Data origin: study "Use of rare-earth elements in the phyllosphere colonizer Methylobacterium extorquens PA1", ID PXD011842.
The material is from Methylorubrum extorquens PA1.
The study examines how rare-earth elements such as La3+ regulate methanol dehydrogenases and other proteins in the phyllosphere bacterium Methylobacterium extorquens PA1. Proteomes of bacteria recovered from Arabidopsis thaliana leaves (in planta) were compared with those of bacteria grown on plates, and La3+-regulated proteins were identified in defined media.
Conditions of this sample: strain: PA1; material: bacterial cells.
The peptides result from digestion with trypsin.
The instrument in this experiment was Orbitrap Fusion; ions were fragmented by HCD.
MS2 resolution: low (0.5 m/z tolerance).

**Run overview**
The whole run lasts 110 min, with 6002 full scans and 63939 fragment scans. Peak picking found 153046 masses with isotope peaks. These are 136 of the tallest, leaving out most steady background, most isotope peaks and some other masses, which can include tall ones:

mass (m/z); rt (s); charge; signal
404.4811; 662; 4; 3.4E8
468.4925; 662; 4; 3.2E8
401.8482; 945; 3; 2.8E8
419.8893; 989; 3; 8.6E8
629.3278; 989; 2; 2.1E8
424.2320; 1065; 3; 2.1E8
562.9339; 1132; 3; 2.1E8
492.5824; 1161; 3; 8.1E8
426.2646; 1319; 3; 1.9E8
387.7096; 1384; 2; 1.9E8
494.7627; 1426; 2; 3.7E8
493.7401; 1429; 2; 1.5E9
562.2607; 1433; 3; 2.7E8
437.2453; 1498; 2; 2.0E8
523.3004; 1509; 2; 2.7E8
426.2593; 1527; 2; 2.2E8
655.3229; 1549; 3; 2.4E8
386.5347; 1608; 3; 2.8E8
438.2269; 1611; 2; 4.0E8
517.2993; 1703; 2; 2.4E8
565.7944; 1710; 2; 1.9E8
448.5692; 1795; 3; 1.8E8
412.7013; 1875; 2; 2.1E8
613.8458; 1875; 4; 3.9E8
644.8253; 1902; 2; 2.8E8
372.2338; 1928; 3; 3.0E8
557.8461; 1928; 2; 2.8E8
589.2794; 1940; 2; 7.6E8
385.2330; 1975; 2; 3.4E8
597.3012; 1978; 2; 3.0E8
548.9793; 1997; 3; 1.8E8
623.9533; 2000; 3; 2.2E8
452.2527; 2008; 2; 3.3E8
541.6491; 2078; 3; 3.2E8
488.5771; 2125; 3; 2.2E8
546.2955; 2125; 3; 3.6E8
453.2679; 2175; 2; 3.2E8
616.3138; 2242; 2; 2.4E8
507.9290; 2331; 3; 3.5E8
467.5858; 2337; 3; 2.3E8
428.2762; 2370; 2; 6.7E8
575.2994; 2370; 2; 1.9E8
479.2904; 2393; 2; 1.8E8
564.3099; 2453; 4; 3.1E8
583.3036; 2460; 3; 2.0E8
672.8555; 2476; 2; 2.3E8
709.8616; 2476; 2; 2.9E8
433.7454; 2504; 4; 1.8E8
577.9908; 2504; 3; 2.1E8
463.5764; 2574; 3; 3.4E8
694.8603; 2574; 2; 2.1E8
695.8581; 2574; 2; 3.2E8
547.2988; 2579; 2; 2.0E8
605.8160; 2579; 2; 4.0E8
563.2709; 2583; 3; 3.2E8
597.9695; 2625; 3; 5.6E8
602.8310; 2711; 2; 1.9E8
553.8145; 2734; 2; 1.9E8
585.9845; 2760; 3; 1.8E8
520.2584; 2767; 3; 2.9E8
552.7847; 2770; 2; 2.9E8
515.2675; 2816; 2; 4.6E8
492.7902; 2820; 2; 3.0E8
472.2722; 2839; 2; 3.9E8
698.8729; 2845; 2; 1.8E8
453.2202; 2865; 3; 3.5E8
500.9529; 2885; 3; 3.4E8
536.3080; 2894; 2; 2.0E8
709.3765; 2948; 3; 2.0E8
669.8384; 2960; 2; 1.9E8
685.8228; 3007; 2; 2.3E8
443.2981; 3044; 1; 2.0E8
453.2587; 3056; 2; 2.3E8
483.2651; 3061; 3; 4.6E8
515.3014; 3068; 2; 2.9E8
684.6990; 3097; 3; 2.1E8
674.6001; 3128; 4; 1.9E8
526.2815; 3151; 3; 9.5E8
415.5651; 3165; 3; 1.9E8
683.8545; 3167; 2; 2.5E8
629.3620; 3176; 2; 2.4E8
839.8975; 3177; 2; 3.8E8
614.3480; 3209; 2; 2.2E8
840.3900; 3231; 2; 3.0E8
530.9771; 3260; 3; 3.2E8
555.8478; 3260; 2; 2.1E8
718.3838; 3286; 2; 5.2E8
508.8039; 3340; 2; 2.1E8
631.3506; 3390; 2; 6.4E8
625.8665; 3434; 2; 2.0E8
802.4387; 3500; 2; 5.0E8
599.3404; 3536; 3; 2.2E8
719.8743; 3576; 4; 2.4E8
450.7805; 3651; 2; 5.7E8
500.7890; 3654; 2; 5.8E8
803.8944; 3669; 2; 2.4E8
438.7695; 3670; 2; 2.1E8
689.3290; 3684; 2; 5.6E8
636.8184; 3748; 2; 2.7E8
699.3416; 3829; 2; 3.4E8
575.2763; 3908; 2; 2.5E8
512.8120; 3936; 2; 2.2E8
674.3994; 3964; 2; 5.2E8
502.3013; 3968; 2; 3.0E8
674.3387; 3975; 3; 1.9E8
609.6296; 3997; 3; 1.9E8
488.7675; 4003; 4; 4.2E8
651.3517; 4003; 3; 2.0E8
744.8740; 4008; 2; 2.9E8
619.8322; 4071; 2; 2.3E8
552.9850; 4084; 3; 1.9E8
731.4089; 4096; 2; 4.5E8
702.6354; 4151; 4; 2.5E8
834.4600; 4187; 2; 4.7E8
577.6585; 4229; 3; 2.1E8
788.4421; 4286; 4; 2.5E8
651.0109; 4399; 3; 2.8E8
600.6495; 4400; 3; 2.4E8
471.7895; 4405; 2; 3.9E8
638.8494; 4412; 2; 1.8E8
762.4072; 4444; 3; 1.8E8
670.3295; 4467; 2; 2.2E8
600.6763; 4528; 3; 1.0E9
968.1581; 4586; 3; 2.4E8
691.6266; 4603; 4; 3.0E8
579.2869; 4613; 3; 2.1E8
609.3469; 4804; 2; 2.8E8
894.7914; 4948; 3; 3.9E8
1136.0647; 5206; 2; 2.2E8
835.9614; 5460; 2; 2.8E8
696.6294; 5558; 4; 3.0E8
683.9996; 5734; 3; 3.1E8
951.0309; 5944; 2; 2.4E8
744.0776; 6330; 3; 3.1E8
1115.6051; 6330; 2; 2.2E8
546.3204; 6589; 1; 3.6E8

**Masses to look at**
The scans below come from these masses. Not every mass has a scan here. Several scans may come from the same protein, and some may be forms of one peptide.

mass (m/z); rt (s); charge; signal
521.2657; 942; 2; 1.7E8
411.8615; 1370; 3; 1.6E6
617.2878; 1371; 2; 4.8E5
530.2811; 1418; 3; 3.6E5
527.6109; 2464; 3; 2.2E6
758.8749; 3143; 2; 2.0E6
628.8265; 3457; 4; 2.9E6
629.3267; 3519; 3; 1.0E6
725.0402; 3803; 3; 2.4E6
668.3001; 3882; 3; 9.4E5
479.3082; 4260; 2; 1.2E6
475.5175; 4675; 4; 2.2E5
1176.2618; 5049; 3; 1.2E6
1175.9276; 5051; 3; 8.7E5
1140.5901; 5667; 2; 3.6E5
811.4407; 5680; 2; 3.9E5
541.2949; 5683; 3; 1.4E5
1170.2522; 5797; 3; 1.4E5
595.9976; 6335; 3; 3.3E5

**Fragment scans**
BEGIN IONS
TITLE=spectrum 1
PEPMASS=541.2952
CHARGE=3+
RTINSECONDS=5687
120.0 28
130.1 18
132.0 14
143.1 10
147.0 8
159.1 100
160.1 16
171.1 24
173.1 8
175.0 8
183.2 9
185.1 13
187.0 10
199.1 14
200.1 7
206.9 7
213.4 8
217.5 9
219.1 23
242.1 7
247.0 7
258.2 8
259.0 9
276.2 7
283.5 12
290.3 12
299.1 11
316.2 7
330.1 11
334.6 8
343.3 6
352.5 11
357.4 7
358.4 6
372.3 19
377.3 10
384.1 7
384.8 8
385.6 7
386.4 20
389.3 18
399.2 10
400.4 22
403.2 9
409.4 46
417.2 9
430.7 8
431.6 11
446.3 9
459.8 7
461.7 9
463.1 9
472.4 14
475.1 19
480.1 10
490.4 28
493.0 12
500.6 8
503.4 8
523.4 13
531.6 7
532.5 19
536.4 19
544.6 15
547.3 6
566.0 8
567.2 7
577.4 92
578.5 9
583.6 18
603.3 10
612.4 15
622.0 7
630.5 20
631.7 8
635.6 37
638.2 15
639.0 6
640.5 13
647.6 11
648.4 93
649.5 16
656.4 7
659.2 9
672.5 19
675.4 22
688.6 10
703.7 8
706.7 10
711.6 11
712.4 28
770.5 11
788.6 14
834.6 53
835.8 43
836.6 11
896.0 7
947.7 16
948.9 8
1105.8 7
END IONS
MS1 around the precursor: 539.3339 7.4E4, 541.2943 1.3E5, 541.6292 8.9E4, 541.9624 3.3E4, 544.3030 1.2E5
Peaks accounted for: y2 +TR at 276.2 | y3 +L at 389.3 | y4 +T at 490.4 | y5 +S at 577.4 | y6 +A at 648.4 | y7 +W at 834.6 | y8 +L at 947.7 | b2 +LG at 171.1 | b7 at 675.4 | b10++ +LWA at 523.4 | y3-NH3 at 372.3 | b8-H2O at 770.5 | F immonium at 120.0 | W immonium at 159.1 | y5 13C at 578.5 | y6 13C at 649.5
Call: LGQSFAALWASTLTR
Certainty: almost certain
Lower-ranked matches: none in contention

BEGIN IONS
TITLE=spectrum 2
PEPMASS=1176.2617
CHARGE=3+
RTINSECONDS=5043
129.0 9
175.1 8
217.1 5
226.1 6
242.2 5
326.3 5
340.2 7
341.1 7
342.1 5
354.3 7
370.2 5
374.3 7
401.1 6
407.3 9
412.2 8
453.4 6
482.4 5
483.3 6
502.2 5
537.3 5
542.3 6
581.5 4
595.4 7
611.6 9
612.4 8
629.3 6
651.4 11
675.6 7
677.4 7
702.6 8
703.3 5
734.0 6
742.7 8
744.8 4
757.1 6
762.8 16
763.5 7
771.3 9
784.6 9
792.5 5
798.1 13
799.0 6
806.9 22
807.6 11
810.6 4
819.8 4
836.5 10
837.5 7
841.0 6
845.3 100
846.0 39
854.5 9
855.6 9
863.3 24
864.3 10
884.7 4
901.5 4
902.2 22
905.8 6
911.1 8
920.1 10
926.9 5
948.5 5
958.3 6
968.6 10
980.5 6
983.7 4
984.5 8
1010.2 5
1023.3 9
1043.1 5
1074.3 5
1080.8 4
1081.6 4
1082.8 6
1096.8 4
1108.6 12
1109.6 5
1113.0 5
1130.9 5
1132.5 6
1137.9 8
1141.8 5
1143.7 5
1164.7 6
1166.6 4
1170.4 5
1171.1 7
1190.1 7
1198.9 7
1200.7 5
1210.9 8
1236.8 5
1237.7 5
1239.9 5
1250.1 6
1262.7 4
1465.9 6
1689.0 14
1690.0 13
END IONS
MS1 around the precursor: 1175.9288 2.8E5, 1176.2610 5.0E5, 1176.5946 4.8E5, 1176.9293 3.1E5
Peaks accounted for: y1 +R at 175.1 | y3 +MT at 407.3 | y5 +DE at 651.4 | y8 +SEI at 980.5 | y10 +GA at 1108.6 | y11 +Q at 1236.8 | y16 at 1689.0 | y16++ at 845.3 | y17++ +L at 901.5 | y18++ +L at 958.3 | y24++ at 1198.9 | b7 at 629.3 | b9 +KP at 854.5 | b16++ at 771.3 | b17++ +A at 806.9 | b18++ +L at 863.3 | b4-H2O at 340.2 | b5-NH3 at 412.2 | b7-H2O at 611.6 | b9-H2O at 836.5 | b10-H2O at 983.7 | b22-H2O++ at 1023.3 | y10 13C at 1109.6 | y11 13C at 1237.7 | y16 13C at 1690.0
Call: QSAAASLKPFEPAGQGALLPGANLQGASEIDEMTR picked at isotope +1
Certainty: more likely than not
Lower-ranked matches: QSAAASLKPFEPAGQ[+0.9840]GALLPGANLQGASEIDEMTR, less likely

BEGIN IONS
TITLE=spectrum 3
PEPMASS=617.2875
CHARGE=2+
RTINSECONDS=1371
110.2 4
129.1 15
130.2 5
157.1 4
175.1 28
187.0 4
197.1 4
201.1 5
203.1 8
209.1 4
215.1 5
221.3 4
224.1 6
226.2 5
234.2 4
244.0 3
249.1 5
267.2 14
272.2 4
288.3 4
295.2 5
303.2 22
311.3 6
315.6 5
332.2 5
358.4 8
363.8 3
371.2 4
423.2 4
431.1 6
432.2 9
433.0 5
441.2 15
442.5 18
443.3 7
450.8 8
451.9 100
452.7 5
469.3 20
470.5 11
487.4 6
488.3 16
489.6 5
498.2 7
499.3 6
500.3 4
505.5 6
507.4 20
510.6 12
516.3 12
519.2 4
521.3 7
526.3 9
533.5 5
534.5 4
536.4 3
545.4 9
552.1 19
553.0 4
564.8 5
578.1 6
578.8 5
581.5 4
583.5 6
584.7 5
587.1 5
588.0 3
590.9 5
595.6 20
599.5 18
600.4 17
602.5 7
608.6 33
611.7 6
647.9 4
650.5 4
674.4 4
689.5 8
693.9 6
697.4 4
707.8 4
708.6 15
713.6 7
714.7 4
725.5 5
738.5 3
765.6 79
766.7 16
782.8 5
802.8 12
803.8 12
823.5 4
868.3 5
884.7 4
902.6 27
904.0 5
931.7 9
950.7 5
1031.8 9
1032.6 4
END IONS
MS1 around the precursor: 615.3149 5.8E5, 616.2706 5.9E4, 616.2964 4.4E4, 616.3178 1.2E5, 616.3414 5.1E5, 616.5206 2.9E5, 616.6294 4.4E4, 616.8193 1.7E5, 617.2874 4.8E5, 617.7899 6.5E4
Peaks accounted for: y3 +GAR at 303.2 | y4 +E at 432.2 | y5 +L at 545.4 | y6 +Y at 708.6 | y7 +G at 765.6 | y8 +H at 902.6 | y8++ at 451.9 | y9 +E at 1031.8 | y9++ at 516.3 | y10++ +A at 552.1 | b2 +MA at 203.1 | b3 +E at 332.2 | b4 +H at 469.3 | b5 +G at 526.3 | b6 +Y at 689.5 | b8 +LE at 931.7 | a4 at 441.2 | y1 or a2 at 175.1 | prec-H2O++ at 608.6 | H immonium at 110.2 | y7 13C at 766.7
Call: MAEHGYLEGAR
Certainty: almost certain
Lower-ranked matches: none in contention

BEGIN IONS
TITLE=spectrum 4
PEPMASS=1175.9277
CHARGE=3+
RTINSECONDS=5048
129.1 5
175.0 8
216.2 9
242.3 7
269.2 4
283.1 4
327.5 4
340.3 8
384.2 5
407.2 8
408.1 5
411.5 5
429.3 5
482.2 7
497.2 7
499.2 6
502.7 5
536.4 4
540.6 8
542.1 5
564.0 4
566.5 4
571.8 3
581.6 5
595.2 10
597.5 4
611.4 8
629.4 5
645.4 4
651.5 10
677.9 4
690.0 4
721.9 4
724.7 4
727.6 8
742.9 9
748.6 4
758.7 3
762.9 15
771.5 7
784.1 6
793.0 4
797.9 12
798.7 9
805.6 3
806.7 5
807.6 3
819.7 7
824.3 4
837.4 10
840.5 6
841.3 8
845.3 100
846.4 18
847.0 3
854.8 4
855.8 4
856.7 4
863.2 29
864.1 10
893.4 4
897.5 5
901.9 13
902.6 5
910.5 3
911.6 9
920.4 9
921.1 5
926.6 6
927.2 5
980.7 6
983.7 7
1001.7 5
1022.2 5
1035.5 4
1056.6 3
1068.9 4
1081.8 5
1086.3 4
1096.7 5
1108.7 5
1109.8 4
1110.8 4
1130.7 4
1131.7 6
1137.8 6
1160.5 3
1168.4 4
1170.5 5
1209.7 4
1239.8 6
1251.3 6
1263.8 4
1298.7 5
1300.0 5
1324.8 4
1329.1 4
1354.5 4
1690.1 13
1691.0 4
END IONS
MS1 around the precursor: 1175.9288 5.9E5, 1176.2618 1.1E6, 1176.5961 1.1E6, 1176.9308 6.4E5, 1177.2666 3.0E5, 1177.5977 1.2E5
Peaks accounted for: y3 +MTR at 407.2 | y4 +E at 536.4 | y5 +D at 651.5 | y7 +EI at 893.4 | y8 +S at 980.7 | y10 +GA at 1108.7 | y16++ at 845.3 | y17++ +L at 901.9 | y20++ +GAL at 1022.2 | y21++ +Q at 1086.3 | b2 +QS at 216.2 | b5 +AAA at 429.3 | b7 +SL at 629.4 | b10 +KPF at 1001.7 | b11 +E at 1130.7 | b13 +PA at 1298.7 | b17++ at 806.7 | b18++ +L at 863.2 | b4-H2O at 340.3 | b6-NH3 at 499.2 | b7-H2O at 611.4 | b9-NH3 at 837.4 | b10-H2O at 983.7 | b17-H2O++ or b17-NH3++ at 797.9 | y10 13C at 1109.8
Call: QSAAASLKPFEPAGQGALLPGANLQGASEIDEMTR
Certainty: almost certain
Lower-ranked matches: none in contention

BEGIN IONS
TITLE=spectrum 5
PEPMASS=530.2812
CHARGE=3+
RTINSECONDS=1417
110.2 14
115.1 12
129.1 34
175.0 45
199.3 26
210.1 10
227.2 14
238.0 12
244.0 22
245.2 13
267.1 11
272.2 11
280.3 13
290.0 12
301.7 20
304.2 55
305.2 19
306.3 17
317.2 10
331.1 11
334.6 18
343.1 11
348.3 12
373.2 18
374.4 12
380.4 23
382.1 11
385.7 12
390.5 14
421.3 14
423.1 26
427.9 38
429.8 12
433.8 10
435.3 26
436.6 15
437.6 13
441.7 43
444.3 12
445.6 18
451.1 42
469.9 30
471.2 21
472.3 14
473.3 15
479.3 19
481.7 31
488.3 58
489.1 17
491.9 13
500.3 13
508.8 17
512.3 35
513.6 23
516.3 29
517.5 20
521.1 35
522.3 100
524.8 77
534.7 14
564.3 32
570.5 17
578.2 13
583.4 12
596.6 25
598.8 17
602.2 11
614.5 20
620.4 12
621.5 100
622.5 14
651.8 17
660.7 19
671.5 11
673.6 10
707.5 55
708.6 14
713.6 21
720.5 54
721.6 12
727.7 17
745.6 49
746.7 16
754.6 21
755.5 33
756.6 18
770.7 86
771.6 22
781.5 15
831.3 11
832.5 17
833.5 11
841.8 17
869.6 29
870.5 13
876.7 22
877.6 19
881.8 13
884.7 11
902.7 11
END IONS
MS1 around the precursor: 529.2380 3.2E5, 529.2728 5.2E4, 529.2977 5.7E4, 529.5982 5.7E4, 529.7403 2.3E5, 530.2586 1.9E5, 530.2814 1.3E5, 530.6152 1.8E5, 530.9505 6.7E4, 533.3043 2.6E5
Peaks accounted for: y4 at 348.3 | y6 +ES at 564.3 | y8 +VG at 720.5 | y11++ +VGV at 488.3 | y16++ at 745.6 | b6 at 614.5 | b7 +V at 713.6 | b8 +G at 770.7 | b9 +V at 869.6 | b12++ +VGE at 578.2 | y5 or b9++ at 435.3 | b11++ or b5 at 513.6 | y7 or b13++ at 621.5 | y8 13C at 721.6 | b8 13C at 771.6 | b9 13C at 870.5
Call: VRAGETVGVVGESGSGK
Certainty: almost certain
Lower-ranked matches: none in contention

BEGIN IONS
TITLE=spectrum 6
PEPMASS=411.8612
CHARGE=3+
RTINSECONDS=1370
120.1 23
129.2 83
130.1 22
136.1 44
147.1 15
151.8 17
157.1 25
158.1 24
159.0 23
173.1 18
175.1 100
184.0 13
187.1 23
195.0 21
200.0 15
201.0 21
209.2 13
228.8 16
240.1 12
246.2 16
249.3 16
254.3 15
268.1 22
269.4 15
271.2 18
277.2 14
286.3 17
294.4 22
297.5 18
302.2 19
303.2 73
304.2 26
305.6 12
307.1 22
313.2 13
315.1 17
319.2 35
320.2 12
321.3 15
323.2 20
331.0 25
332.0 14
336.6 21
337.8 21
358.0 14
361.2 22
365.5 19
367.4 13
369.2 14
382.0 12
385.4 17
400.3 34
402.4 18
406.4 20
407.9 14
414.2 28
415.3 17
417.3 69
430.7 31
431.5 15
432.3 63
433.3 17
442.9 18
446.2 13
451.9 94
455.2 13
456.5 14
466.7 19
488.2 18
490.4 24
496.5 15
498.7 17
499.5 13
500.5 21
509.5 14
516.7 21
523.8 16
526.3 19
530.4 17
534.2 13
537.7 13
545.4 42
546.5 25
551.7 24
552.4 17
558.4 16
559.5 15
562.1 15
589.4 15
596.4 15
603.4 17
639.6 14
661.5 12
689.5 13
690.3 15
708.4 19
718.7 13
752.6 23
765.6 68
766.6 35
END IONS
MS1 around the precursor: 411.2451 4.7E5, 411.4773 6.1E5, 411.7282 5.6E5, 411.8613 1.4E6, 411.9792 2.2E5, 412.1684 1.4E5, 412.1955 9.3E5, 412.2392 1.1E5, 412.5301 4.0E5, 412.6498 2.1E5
Same neutral mass as scan 3, in a different charge state and at about the same time. Shared peaks include that scan's b5, b6, y3, y4, y5, y6, y7 and y8++.
Peaks accounted for: y1 +R at 175.1 | y2 +A at 246.2 | y3 +G at 303.2 | y4 +E at 432.3 | y5 +L at 545.4 | y6 +Y at 708.4 | y7 +G at 765.6 | y8++ +H at 451.9 | b5 at 526.3 | b6 +Y at 689.5 | b10++ at 530.4 | Y immonium at 136.1 | y4 13C at 433.3 | y7 13C at 766.6
Call: MAEHGYLEGAR
Certainty: almost certain
Lower-ranked matches: none in contention

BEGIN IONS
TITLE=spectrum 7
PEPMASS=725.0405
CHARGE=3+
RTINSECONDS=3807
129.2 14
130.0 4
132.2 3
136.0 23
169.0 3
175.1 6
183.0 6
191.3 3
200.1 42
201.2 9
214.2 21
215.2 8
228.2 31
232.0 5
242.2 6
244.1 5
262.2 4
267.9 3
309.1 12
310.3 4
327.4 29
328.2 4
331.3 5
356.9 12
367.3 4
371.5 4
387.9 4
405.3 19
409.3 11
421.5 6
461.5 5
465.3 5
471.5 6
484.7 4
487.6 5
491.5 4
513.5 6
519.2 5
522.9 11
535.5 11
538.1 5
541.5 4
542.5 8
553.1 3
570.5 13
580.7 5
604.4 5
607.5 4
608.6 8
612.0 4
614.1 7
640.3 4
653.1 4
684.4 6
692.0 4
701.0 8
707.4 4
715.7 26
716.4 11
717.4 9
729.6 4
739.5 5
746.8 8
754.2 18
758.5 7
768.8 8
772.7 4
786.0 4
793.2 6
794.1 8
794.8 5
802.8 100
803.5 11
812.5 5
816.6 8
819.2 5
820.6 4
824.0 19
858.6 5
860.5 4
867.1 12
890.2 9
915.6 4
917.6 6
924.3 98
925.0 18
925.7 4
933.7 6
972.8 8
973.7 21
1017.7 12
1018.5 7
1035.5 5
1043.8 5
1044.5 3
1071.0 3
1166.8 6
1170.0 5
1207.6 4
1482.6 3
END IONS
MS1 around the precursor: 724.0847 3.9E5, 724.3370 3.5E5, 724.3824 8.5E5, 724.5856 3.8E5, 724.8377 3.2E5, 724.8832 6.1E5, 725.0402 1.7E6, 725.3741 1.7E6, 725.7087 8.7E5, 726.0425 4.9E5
Peaks accounted for: -
Call: none found

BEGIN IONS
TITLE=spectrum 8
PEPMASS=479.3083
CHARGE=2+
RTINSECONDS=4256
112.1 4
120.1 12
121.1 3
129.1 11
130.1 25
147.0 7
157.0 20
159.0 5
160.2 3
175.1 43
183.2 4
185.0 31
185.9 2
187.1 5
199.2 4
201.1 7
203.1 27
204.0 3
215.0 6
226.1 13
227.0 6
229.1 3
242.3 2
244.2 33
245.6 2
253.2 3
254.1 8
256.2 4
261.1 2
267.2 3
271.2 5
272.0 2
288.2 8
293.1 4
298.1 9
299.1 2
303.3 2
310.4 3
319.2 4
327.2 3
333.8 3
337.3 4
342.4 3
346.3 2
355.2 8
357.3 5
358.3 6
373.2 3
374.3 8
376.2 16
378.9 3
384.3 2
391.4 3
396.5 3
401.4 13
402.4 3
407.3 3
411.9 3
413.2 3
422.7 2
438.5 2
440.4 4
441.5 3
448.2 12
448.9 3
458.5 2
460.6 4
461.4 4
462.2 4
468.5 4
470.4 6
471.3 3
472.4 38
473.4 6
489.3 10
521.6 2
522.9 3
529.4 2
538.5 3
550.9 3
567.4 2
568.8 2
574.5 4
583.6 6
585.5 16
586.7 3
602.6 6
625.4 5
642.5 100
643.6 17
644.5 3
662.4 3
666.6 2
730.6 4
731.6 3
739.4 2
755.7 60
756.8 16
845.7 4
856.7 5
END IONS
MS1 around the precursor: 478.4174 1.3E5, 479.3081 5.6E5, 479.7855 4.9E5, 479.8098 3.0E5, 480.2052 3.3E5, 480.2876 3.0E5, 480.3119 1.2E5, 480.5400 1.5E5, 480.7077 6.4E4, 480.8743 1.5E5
Peaks accounted for: y3 +LLR at 401.4 | y4 +A at 472.4 | y5 +L at 585.5 | y6 +G at 642.5 | y7 +L at 755.7 | y8 +T at 856.7 | b2 +TT at 203.1 | b4 +LG at 373.2 | y3-NH3 at 384.3 | y6-NH3 at 625.4 | b2-H2O at 185.0 | b3-H2O at 298.1 | a2 or y1 at 175.1 | y3 13C at 402.4 | y4 13C at 473.4 | y5 13C at 586.7 | y6 13C at 643.6 | y7 13C at 756.8
Call: TTLGLALLR
Certainty: almost certain
Lower-ranked matches: none in contention

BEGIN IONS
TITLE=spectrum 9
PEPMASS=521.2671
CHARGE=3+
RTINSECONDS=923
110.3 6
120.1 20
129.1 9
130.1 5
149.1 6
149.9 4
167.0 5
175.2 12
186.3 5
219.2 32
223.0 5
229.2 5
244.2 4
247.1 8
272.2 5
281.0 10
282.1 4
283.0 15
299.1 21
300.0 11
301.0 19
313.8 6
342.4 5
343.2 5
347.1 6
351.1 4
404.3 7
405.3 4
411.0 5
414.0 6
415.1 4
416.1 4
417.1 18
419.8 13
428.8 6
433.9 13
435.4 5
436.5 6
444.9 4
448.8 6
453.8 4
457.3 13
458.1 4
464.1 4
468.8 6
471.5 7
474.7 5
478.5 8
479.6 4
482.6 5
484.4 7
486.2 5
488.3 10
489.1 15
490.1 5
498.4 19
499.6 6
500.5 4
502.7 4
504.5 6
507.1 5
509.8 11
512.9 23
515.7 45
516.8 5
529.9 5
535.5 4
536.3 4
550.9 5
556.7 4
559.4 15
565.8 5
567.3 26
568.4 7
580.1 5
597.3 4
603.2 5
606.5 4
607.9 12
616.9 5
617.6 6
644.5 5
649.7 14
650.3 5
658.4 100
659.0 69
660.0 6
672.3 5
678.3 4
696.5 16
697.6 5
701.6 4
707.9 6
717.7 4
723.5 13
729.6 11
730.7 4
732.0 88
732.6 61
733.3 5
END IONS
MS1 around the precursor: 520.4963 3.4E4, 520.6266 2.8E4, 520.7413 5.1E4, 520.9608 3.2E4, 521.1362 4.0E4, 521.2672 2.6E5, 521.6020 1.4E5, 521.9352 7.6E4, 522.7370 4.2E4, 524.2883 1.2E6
Peaks accounted for: y1 +R at 175.2 | y3 +TQ at 404.3 | y4 +Y at 567.3 | y5 +E at 696.5 | y6++ +H at 417.1 | y9++ +RPQ at 607.9 | y10++ +T at 658.4 | y11++ +F at 732.0 | b2 +VF at 247.1 | b6 at 729.6 | b7++ +H at 433.9 | b8++ +E at 498.4 | a2 at 219.2 | prec-H2O+++ at 515.7 | F immonium at 120.1 | y4 13C at 568.4 | y5 13C at 697.6 | b6 13C at 730.7
Call: VFTRPQHEYTQR
Certainty: almost certain
Lower-ranked matches: none in contention

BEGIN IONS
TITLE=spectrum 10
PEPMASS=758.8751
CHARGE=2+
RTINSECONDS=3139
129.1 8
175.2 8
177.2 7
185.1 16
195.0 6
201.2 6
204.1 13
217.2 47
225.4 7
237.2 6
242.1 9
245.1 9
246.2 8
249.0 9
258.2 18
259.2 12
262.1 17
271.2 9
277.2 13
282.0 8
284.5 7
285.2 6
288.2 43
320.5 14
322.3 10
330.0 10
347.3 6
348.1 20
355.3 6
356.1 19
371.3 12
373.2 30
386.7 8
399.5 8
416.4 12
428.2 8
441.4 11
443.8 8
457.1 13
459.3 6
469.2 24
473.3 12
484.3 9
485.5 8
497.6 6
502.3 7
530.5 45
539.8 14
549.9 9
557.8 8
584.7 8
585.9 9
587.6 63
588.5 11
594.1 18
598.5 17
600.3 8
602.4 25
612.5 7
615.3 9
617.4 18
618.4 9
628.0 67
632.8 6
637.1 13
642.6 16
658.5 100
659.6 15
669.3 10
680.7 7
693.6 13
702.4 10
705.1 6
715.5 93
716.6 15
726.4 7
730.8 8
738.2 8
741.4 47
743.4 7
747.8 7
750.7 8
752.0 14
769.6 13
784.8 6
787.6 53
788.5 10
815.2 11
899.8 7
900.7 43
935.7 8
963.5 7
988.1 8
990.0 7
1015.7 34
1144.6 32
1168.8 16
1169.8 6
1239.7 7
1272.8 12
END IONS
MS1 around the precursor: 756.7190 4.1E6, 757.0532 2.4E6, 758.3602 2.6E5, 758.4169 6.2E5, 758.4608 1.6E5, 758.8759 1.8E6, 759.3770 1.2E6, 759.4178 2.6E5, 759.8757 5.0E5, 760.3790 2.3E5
Peaks accounted for: y1 +R at 175.2 | y2 +L at 288.2 | y3 +Q at 416.4 | y4 +G at 473.3 | y5 +G at 530.5 | y6 +G at 587.6 | y7 +A at 658.5 | y7++ at 330.0 | y8 +E at 787.6 | y9 +L at 900.7 | y10 +D at 1015.7 | y11 +E at 1144.6 | y12 +Q at 1272.8 | y12++ at 637.1 | y13++ +L at 693.6 | b2 +ML at 245.1 | b3 +Q at 373.2 | b4 +E at 502.3 | b5 +D at 617.4 | y2-NH3 at 271.2 | y3-NH3 at 399.5 | y8-H2O at 769.6 | b3-H2O at 355.3 | b4-H2O at 484.3 | b5-NH3 at 600.3 | a2 at 217.2 | a6 at 702.4 | y6 13C at 588.5 | b5 13C at 618.4 | y7 13C at 659.6 | y8 13C at 788.5
Call: MLQEDLEAGGGQLR
Certainty: almost certain
Lower-ranked matches: none in contention

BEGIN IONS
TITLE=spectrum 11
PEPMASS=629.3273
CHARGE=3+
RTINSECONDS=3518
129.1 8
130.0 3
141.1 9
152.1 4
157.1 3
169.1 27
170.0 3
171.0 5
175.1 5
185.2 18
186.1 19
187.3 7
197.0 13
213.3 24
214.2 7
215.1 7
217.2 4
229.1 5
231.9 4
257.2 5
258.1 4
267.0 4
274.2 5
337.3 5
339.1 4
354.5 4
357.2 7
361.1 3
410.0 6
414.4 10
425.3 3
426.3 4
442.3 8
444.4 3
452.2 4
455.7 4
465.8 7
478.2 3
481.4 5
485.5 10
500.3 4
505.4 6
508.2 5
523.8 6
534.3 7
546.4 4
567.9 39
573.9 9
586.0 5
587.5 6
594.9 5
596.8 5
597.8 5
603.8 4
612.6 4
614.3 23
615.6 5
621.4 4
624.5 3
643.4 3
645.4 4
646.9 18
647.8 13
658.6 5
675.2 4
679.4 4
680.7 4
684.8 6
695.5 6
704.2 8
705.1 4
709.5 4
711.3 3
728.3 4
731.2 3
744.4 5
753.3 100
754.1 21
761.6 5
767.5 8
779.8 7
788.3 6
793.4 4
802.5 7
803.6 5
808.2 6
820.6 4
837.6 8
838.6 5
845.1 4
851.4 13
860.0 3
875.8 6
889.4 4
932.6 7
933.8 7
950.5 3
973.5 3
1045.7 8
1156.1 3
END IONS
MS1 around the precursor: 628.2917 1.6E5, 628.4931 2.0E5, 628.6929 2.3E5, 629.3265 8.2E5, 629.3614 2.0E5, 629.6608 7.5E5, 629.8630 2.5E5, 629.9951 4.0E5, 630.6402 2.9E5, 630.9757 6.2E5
Peaks accounted for: y4 at 414.4 | y5 +A at 485.5 | y6 +E at 614.3 | y12++ at 646.9 | y13++ +D at 704.2 | y14++ +P at 753.3 | y16++ +PV at 851.4 | y16+++ at 567.9 | b2 +AN at 186.1 | y1-H2O at 129.1 | b2-NH3 at 169.1
Call: ANPVPDHAEELVEAGPLK
Certainty: almost certain
Lower-ranked matches: none in contention

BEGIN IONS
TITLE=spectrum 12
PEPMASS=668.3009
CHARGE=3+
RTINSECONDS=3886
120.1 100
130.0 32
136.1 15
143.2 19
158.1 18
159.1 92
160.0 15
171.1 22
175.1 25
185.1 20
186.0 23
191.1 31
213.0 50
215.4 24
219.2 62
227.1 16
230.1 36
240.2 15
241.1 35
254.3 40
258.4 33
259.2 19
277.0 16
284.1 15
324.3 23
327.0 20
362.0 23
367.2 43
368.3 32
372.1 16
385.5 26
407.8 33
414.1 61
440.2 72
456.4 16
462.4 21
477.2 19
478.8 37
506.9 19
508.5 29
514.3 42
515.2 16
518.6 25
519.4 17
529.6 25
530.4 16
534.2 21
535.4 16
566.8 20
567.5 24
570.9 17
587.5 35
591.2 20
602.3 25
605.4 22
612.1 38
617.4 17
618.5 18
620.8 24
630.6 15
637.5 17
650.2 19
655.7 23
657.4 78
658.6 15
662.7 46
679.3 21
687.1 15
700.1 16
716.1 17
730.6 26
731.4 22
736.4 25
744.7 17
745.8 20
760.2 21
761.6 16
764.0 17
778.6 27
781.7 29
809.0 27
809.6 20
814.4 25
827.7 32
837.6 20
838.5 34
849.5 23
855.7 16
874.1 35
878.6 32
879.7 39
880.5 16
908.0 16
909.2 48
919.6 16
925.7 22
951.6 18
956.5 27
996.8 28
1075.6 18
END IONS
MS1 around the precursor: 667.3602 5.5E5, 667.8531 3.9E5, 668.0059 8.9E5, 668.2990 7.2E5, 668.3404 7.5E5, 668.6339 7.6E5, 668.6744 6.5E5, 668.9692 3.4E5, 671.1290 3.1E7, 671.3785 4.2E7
Peaks accounted for: y1 +R at 175.1 | y5 at 657.4 | y7 +GI at 827.7 | y8 +E at 956.5 | y8++ at 478.8 | y9++ +A at 514.3 | y12++ +VET at 679.3 | y13++ +M at 744.7 | y14++ +E at 809.0 | y16++ +AE at 909.2 | b2 +WA at 258.4 | b11++ at 617.4 | a2 at 230.1 | prec-H2O+++ at 662.7 | W immonium at 159.1
Call: WAEEMVETAEGIDEHTR
Certainty: almost certain
Lower-ranked matches: none in contention

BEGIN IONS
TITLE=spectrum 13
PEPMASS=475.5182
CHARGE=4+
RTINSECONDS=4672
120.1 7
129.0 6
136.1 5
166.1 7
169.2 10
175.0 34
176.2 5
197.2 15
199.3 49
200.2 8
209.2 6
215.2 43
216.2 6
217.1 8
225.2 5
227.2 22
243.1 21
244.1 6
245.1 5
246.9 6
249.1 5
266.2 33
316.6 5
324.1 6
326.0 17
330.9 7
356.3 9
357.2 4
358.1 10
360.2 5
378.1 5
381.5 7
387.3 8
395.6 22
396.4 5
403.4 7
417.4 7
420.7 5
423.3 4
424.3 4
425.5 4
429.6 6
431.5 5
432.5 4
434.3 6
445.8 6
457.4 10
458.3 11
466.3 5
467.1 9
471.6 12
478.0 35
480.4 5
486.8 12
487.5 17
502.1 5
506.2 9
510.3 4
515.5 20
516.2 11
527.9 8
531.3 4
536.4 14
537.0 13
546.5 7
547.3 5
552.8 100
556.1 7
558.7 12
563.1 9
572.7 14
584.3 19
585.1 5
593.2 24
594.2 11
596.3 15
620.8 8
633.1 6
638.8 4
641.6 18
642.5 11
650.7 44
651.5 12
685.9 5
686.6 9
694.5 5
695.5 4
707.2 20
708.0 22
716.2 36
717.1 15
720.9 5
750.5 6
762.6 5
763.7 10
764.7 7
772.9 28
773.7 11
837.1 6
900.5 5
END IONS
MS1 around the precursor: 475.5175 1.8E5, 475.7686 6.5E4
Peaks accounted for: y1 +R at 175.0 | y4 +AER at 531.3 | y4++ at 266.2 | y7++ +IRD at 458.3 | y8++ +G at 486.8 | y9++ +V at 536.4 | y10++ +L at 593.2 | y11++ +D at 650.7 | y12++ +M at 716.2 | y13++ +L at 772.9 | y13+++ at 515.5 | y14++ +E at 837.1 | y15+++ +L at 596.3 | b2 +IL at 227.2 | b3 +E at 356.3 | b2-H2O at 209.2 | a2 at 199.3 | y12+++ or y8-H2O++ at 478.0
Call: ILELMDLVGIRDAERR
Certainty: almost certain
Lower-ranked matches: none in contention

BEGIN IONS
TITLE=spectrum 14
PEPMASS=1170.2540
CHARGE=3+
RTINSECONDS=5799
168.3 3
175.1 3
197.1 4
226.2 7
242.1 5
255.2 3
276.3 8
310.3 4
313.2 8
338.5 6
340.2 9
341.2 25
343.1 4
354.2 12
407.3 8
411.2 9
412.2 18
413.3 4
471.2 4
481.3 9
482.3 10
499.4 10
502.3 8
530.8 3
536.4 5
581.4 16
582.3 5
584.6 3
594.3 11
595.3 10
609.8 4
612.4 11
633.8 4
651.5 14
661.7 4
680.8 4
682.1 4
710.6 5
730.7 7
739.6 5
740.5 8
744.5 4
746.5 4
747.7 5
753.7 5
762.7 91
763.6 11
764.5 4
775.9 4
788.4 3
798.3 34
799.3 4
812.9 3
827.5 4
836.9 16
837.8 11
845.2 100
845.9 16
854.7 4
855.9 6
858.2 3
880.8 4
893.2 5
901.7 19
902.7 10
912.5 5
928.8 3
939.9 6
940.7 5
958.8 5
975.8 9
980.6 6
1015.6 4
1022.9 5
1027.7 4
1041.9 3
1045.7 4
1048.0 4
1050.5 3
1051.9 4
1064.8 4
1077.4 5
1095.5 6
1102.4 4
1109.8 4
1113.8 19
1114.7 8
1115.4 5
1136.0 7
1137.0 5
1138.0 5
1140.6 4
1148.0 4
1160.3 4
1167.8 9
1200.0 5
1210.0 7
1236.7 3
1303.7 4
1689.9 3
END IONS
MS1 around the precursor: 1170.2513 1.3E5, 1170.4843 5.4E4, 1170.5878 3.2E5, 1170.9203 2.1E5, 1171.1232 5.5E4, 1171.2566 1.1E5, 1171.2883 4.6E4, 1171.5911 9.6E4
Compared with scan 4, the neutral mass is about 17.02 Da lighter. Recurring here: that scan's y3, y4, y5, y8, y16++ and y17++. Moved by the same mass, divided by the ion's charge: that scan's b5 to 412.2, b7 to 612.4, b11 to 1113.8, b17++ to 798.3, b18++ to 854.7.
Peaks accounted for: y1 +R at 175.1 | y2 +T at 276.3 | y3 +M at 407.3 | y4 +E at 536.4 | y5 +D at 651.5 | y8 +SEI at 980.6 | y11 +QGA at 1236.7 | y16++ at 845.2 | y17++ +L at 901.7 | b4 at 341.2 | b5 +A at 412.2 | b6 +S at 499.4 | b7 +L at 612.4 | b8 +K at 740.5 | b11 +PFE at 1113.8 | b16++ at 762.7 | b17++ +A at 798.3 | b18++ +L at 854.7 | y6-H2O at 746.5 | b6-H2O at 481.3 | b6-NH3 at 482.3 | a4 at 313.2 | b5 13C at 413.3
Call: [-17.0265]-QSAAASLKPFEPAGQGALLPGANLQGASEIDEMTR
Certainty: almost certain
Lower-ranked matches: none in contention

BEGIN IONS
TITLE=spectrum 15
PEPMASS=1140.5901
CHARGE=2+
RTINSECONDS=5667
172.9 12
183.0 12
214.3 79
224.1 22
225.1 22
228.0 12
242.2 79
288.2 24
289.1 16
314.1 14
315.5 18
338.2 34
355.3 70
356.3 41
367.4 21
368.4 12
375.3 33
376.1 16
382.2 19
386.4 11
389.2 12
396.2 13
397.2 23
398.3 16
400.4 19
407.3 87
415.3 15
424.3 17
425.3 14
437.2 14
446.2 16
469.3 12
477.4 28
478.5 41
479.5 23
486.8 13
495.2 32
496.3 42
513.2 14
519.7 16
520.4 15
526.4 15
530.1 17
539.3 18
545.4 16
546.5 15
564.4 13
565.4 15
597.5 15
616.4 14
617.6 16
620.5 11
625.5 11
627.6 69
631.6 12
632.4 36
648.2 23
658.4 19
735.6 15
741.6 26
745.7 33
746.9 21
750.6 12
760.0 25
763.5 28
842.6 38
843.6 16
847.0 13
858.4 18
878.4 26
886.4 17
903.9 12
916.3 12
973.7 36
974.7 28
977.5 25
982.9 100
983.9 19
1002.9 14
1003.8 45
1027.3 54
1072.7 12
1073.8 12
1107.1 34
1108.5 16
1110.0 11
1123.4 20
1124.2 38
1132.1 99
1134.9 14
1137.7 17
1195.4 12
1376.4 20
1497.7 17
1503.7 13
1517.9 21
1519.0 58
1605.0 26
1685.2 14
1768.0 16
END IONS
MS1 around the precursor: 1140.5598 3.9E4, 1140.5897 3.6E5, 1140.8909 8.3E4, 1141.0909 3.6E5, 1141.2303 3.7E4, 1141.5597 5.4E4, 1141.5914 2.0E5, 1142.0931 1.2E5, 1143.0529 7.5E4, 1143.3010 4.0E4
Peaks accounted for: y2 +LR at 288.2 | y5 +PEL at 627.6 | y6 +N at 741.6 | y7 +T at 842.6 | y8 +M at 973.7 | y9 +V at 1072.7 | y13 at 1517.9 | y14 +S at 1605.0 | y15 +Y at 1768.0 | b2 +QL at 242.2 | b3 +L at 355.3 | b7 at 763.5 | b2-H2O at 224.1 | b4-H2O at 424.3 | b5-NH3 at 496.3 | b6-H2O at 658.4 | a2 at 214.3 | a7 at 735.6 | prec-H2O++ at 1132.1 | y7 13C at 843.6 | y8 13C at 974.7
Call: QLLSAYSPSNFVMTNPELLR
Certainty: almost certain
Lower-ranked matches: none in contention

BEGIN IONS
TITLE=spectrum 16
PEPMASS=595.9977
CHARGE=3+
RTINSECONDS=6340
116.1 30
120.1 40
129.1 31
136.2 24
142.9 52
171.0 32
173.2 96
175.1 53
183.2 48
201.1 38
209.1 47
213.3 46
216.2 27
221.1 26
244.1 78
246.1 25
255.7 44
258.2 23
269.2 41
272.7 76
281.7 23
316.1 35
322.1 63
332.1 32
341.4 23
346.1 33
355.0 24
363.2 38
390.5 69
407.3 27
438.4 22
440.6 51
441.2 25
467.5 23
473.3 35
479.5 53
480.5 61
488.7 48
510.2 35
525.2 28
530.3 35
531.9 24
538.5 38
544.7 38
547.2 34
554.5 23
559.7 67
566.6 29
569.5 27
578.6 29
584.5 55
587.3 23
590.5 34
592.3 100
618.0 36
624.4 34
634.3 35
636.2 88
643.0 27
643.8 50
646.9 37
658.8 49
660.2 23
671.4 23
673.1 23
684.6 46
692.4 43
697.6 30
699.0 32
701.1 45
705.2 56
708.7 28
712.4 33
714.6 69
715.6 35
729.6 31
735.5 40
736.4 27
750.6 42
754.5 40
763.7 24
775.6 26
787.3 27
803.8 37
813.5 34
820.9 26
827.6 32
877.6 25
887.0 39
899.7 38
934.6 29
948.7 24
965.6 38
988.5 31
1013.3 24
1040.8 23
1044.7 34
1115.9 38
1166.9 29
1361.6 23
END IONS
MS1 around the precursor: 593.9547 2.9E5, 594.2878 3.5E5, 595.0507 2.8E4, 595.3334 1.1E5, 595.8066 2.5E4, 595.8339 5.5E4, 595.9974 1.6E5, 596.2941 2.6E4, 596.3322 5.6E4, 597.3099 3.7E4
Peaks accounted for: y2 +VK at 246.1 | y8 at 827.6 | y12++ at 592.3 | b10++ at 480.5 | b17++ at 820.9 | y1-H2O at 129.1 | y16-H2O++ at 775.6 | y7 or b15++ at 714.6
Call: MSVGDIVAEGLAVQGLVK
Certainty: highly likely
Lower-ranked matches: none in contention

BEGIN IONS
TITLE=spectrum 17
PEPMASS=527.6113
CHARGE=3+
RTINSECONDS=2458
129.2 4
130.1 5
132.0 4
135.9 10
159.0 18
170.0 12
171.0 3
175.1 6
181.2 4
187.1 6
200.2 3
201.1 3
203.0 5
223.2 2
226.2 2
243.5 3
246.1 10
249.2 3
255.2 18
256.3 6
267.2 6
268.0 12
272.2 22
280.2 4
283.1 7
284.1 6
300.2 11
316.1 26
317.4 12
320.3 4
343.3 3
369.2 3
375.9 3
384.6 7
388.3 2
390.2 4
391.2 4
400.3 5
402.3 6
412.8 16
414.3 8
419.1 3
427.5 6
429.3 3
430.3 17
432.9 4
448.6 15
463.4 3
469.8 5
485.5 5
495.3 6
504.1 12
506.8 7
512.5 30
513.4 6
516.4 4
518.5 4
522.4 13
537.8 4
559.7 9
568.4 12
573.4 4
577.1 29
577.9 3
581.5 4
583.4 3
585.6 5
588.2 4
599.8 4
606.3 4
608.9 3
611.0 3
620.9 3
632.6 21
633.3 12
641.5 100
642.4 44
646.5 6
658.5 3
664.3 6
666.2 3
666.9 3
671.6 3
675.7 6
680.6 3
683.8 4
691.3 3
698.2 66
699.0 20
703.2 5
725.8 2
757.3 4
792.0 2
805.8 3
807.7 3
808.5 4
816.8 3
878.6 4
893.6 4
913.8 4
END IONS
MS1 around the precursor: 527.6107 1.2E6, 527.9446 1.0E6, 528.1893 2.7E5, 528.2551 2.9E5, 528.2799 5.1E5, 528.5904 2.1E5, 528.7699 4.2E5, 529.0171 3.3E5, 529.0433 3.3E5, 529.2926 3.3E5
Peaks accounted for: y1 +R at 175.1 | y2 +A at 246.1 | y3 +P at 343.3 | y7++ at 412.8 | y8++ +A at 448.6 | y9++ +Q at 512.5 | y10++ +E at 577.1 | y11++ +E at 641.5 | y12++ +L at 698.2 | b2 +WL at 300.2 | b3 +E at 429.3 | b6 +EQA at 757.3 | a2 at 272.2 | W immonium at 159.0
Call: WLEEQAPERVPAR
Certainty: almost certain
Lower-ranked matches: none in contention

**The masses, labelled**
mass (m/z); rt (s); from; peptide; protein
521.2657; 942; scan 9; VFTRPQHEYTQR; ABC transporter related (B7KXI2)
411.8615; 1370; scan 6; MAEHGYLEGAR; phaC
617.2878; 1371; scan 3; MAEHGYLEGAR; phaC
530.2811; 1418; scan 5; VRAGETVGVVGESGSGK; ABC transporter related (B7KXI2)
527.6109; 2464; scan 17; WLEEQAPERVPAR; phaC
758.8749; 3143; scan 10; MLQEDLEAGGGQLR; phaC
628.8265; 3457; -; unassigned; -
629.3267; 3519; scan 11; ANPVPDHAEELVEAGPLK; ABC transporter related (B7KXI2)
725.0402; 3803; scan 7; unassigned; -
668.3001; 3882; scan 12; WAEEMVETAEGIDEHTR; phaC
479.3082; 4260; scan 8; TTLGLALLR; ABC transporter related (B7KXI2)
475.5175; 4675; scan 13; ILELMDLVGIRDAERR; ABC transporter related (B7KXI2)
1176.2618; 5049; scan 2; QSAAASLKPFEPAGQGALLPGANLQGASEIDEMTR picked at isotope +1 (modification uncertain); phaC
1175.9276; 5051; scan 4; QSAAASLKPFEPAGQGALLPGANLQGASEIDEMTR; phaC
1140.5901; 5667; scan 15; QLLSAYSPSNFVMTNPELLR; phaC
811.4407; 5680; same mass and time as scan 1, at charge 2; LGQSFAALWASTLTR; phaC
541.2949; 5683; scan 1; LGQSFAALWASTLTR; phaC
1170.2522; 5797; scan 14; [-17.0265]-QSAAASLKPFEPAGQGALLPGANLQGASEIDEMTR; phaC
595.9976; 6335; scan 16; MSVGDIVAEGLAVQGLVK; ABC transporter related (B7KXI2)

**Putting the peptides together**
- Scans 1, 2, 3, 4, 6, 10, 12, 14, 15 and 17: 7 peptides of Poly(3-hydroxyalkanoate) polymerase (phaC, P52070, Methylorubrum extorquens). These scans cover residues 29-63, 86-100, 143-159, 168-187, 203-216, 396-406 and 571-583 of its 605 residues.
- Scans 5, 8, 9, 11, 13 and 16: 6 peptides of ABC transporter related (Mchl_2209, B7KXI2, Methylorubrum extorquens). These scans cover residues 133-148, 243-254, 264-281, 308-333 and 378-395 of its 542 residues.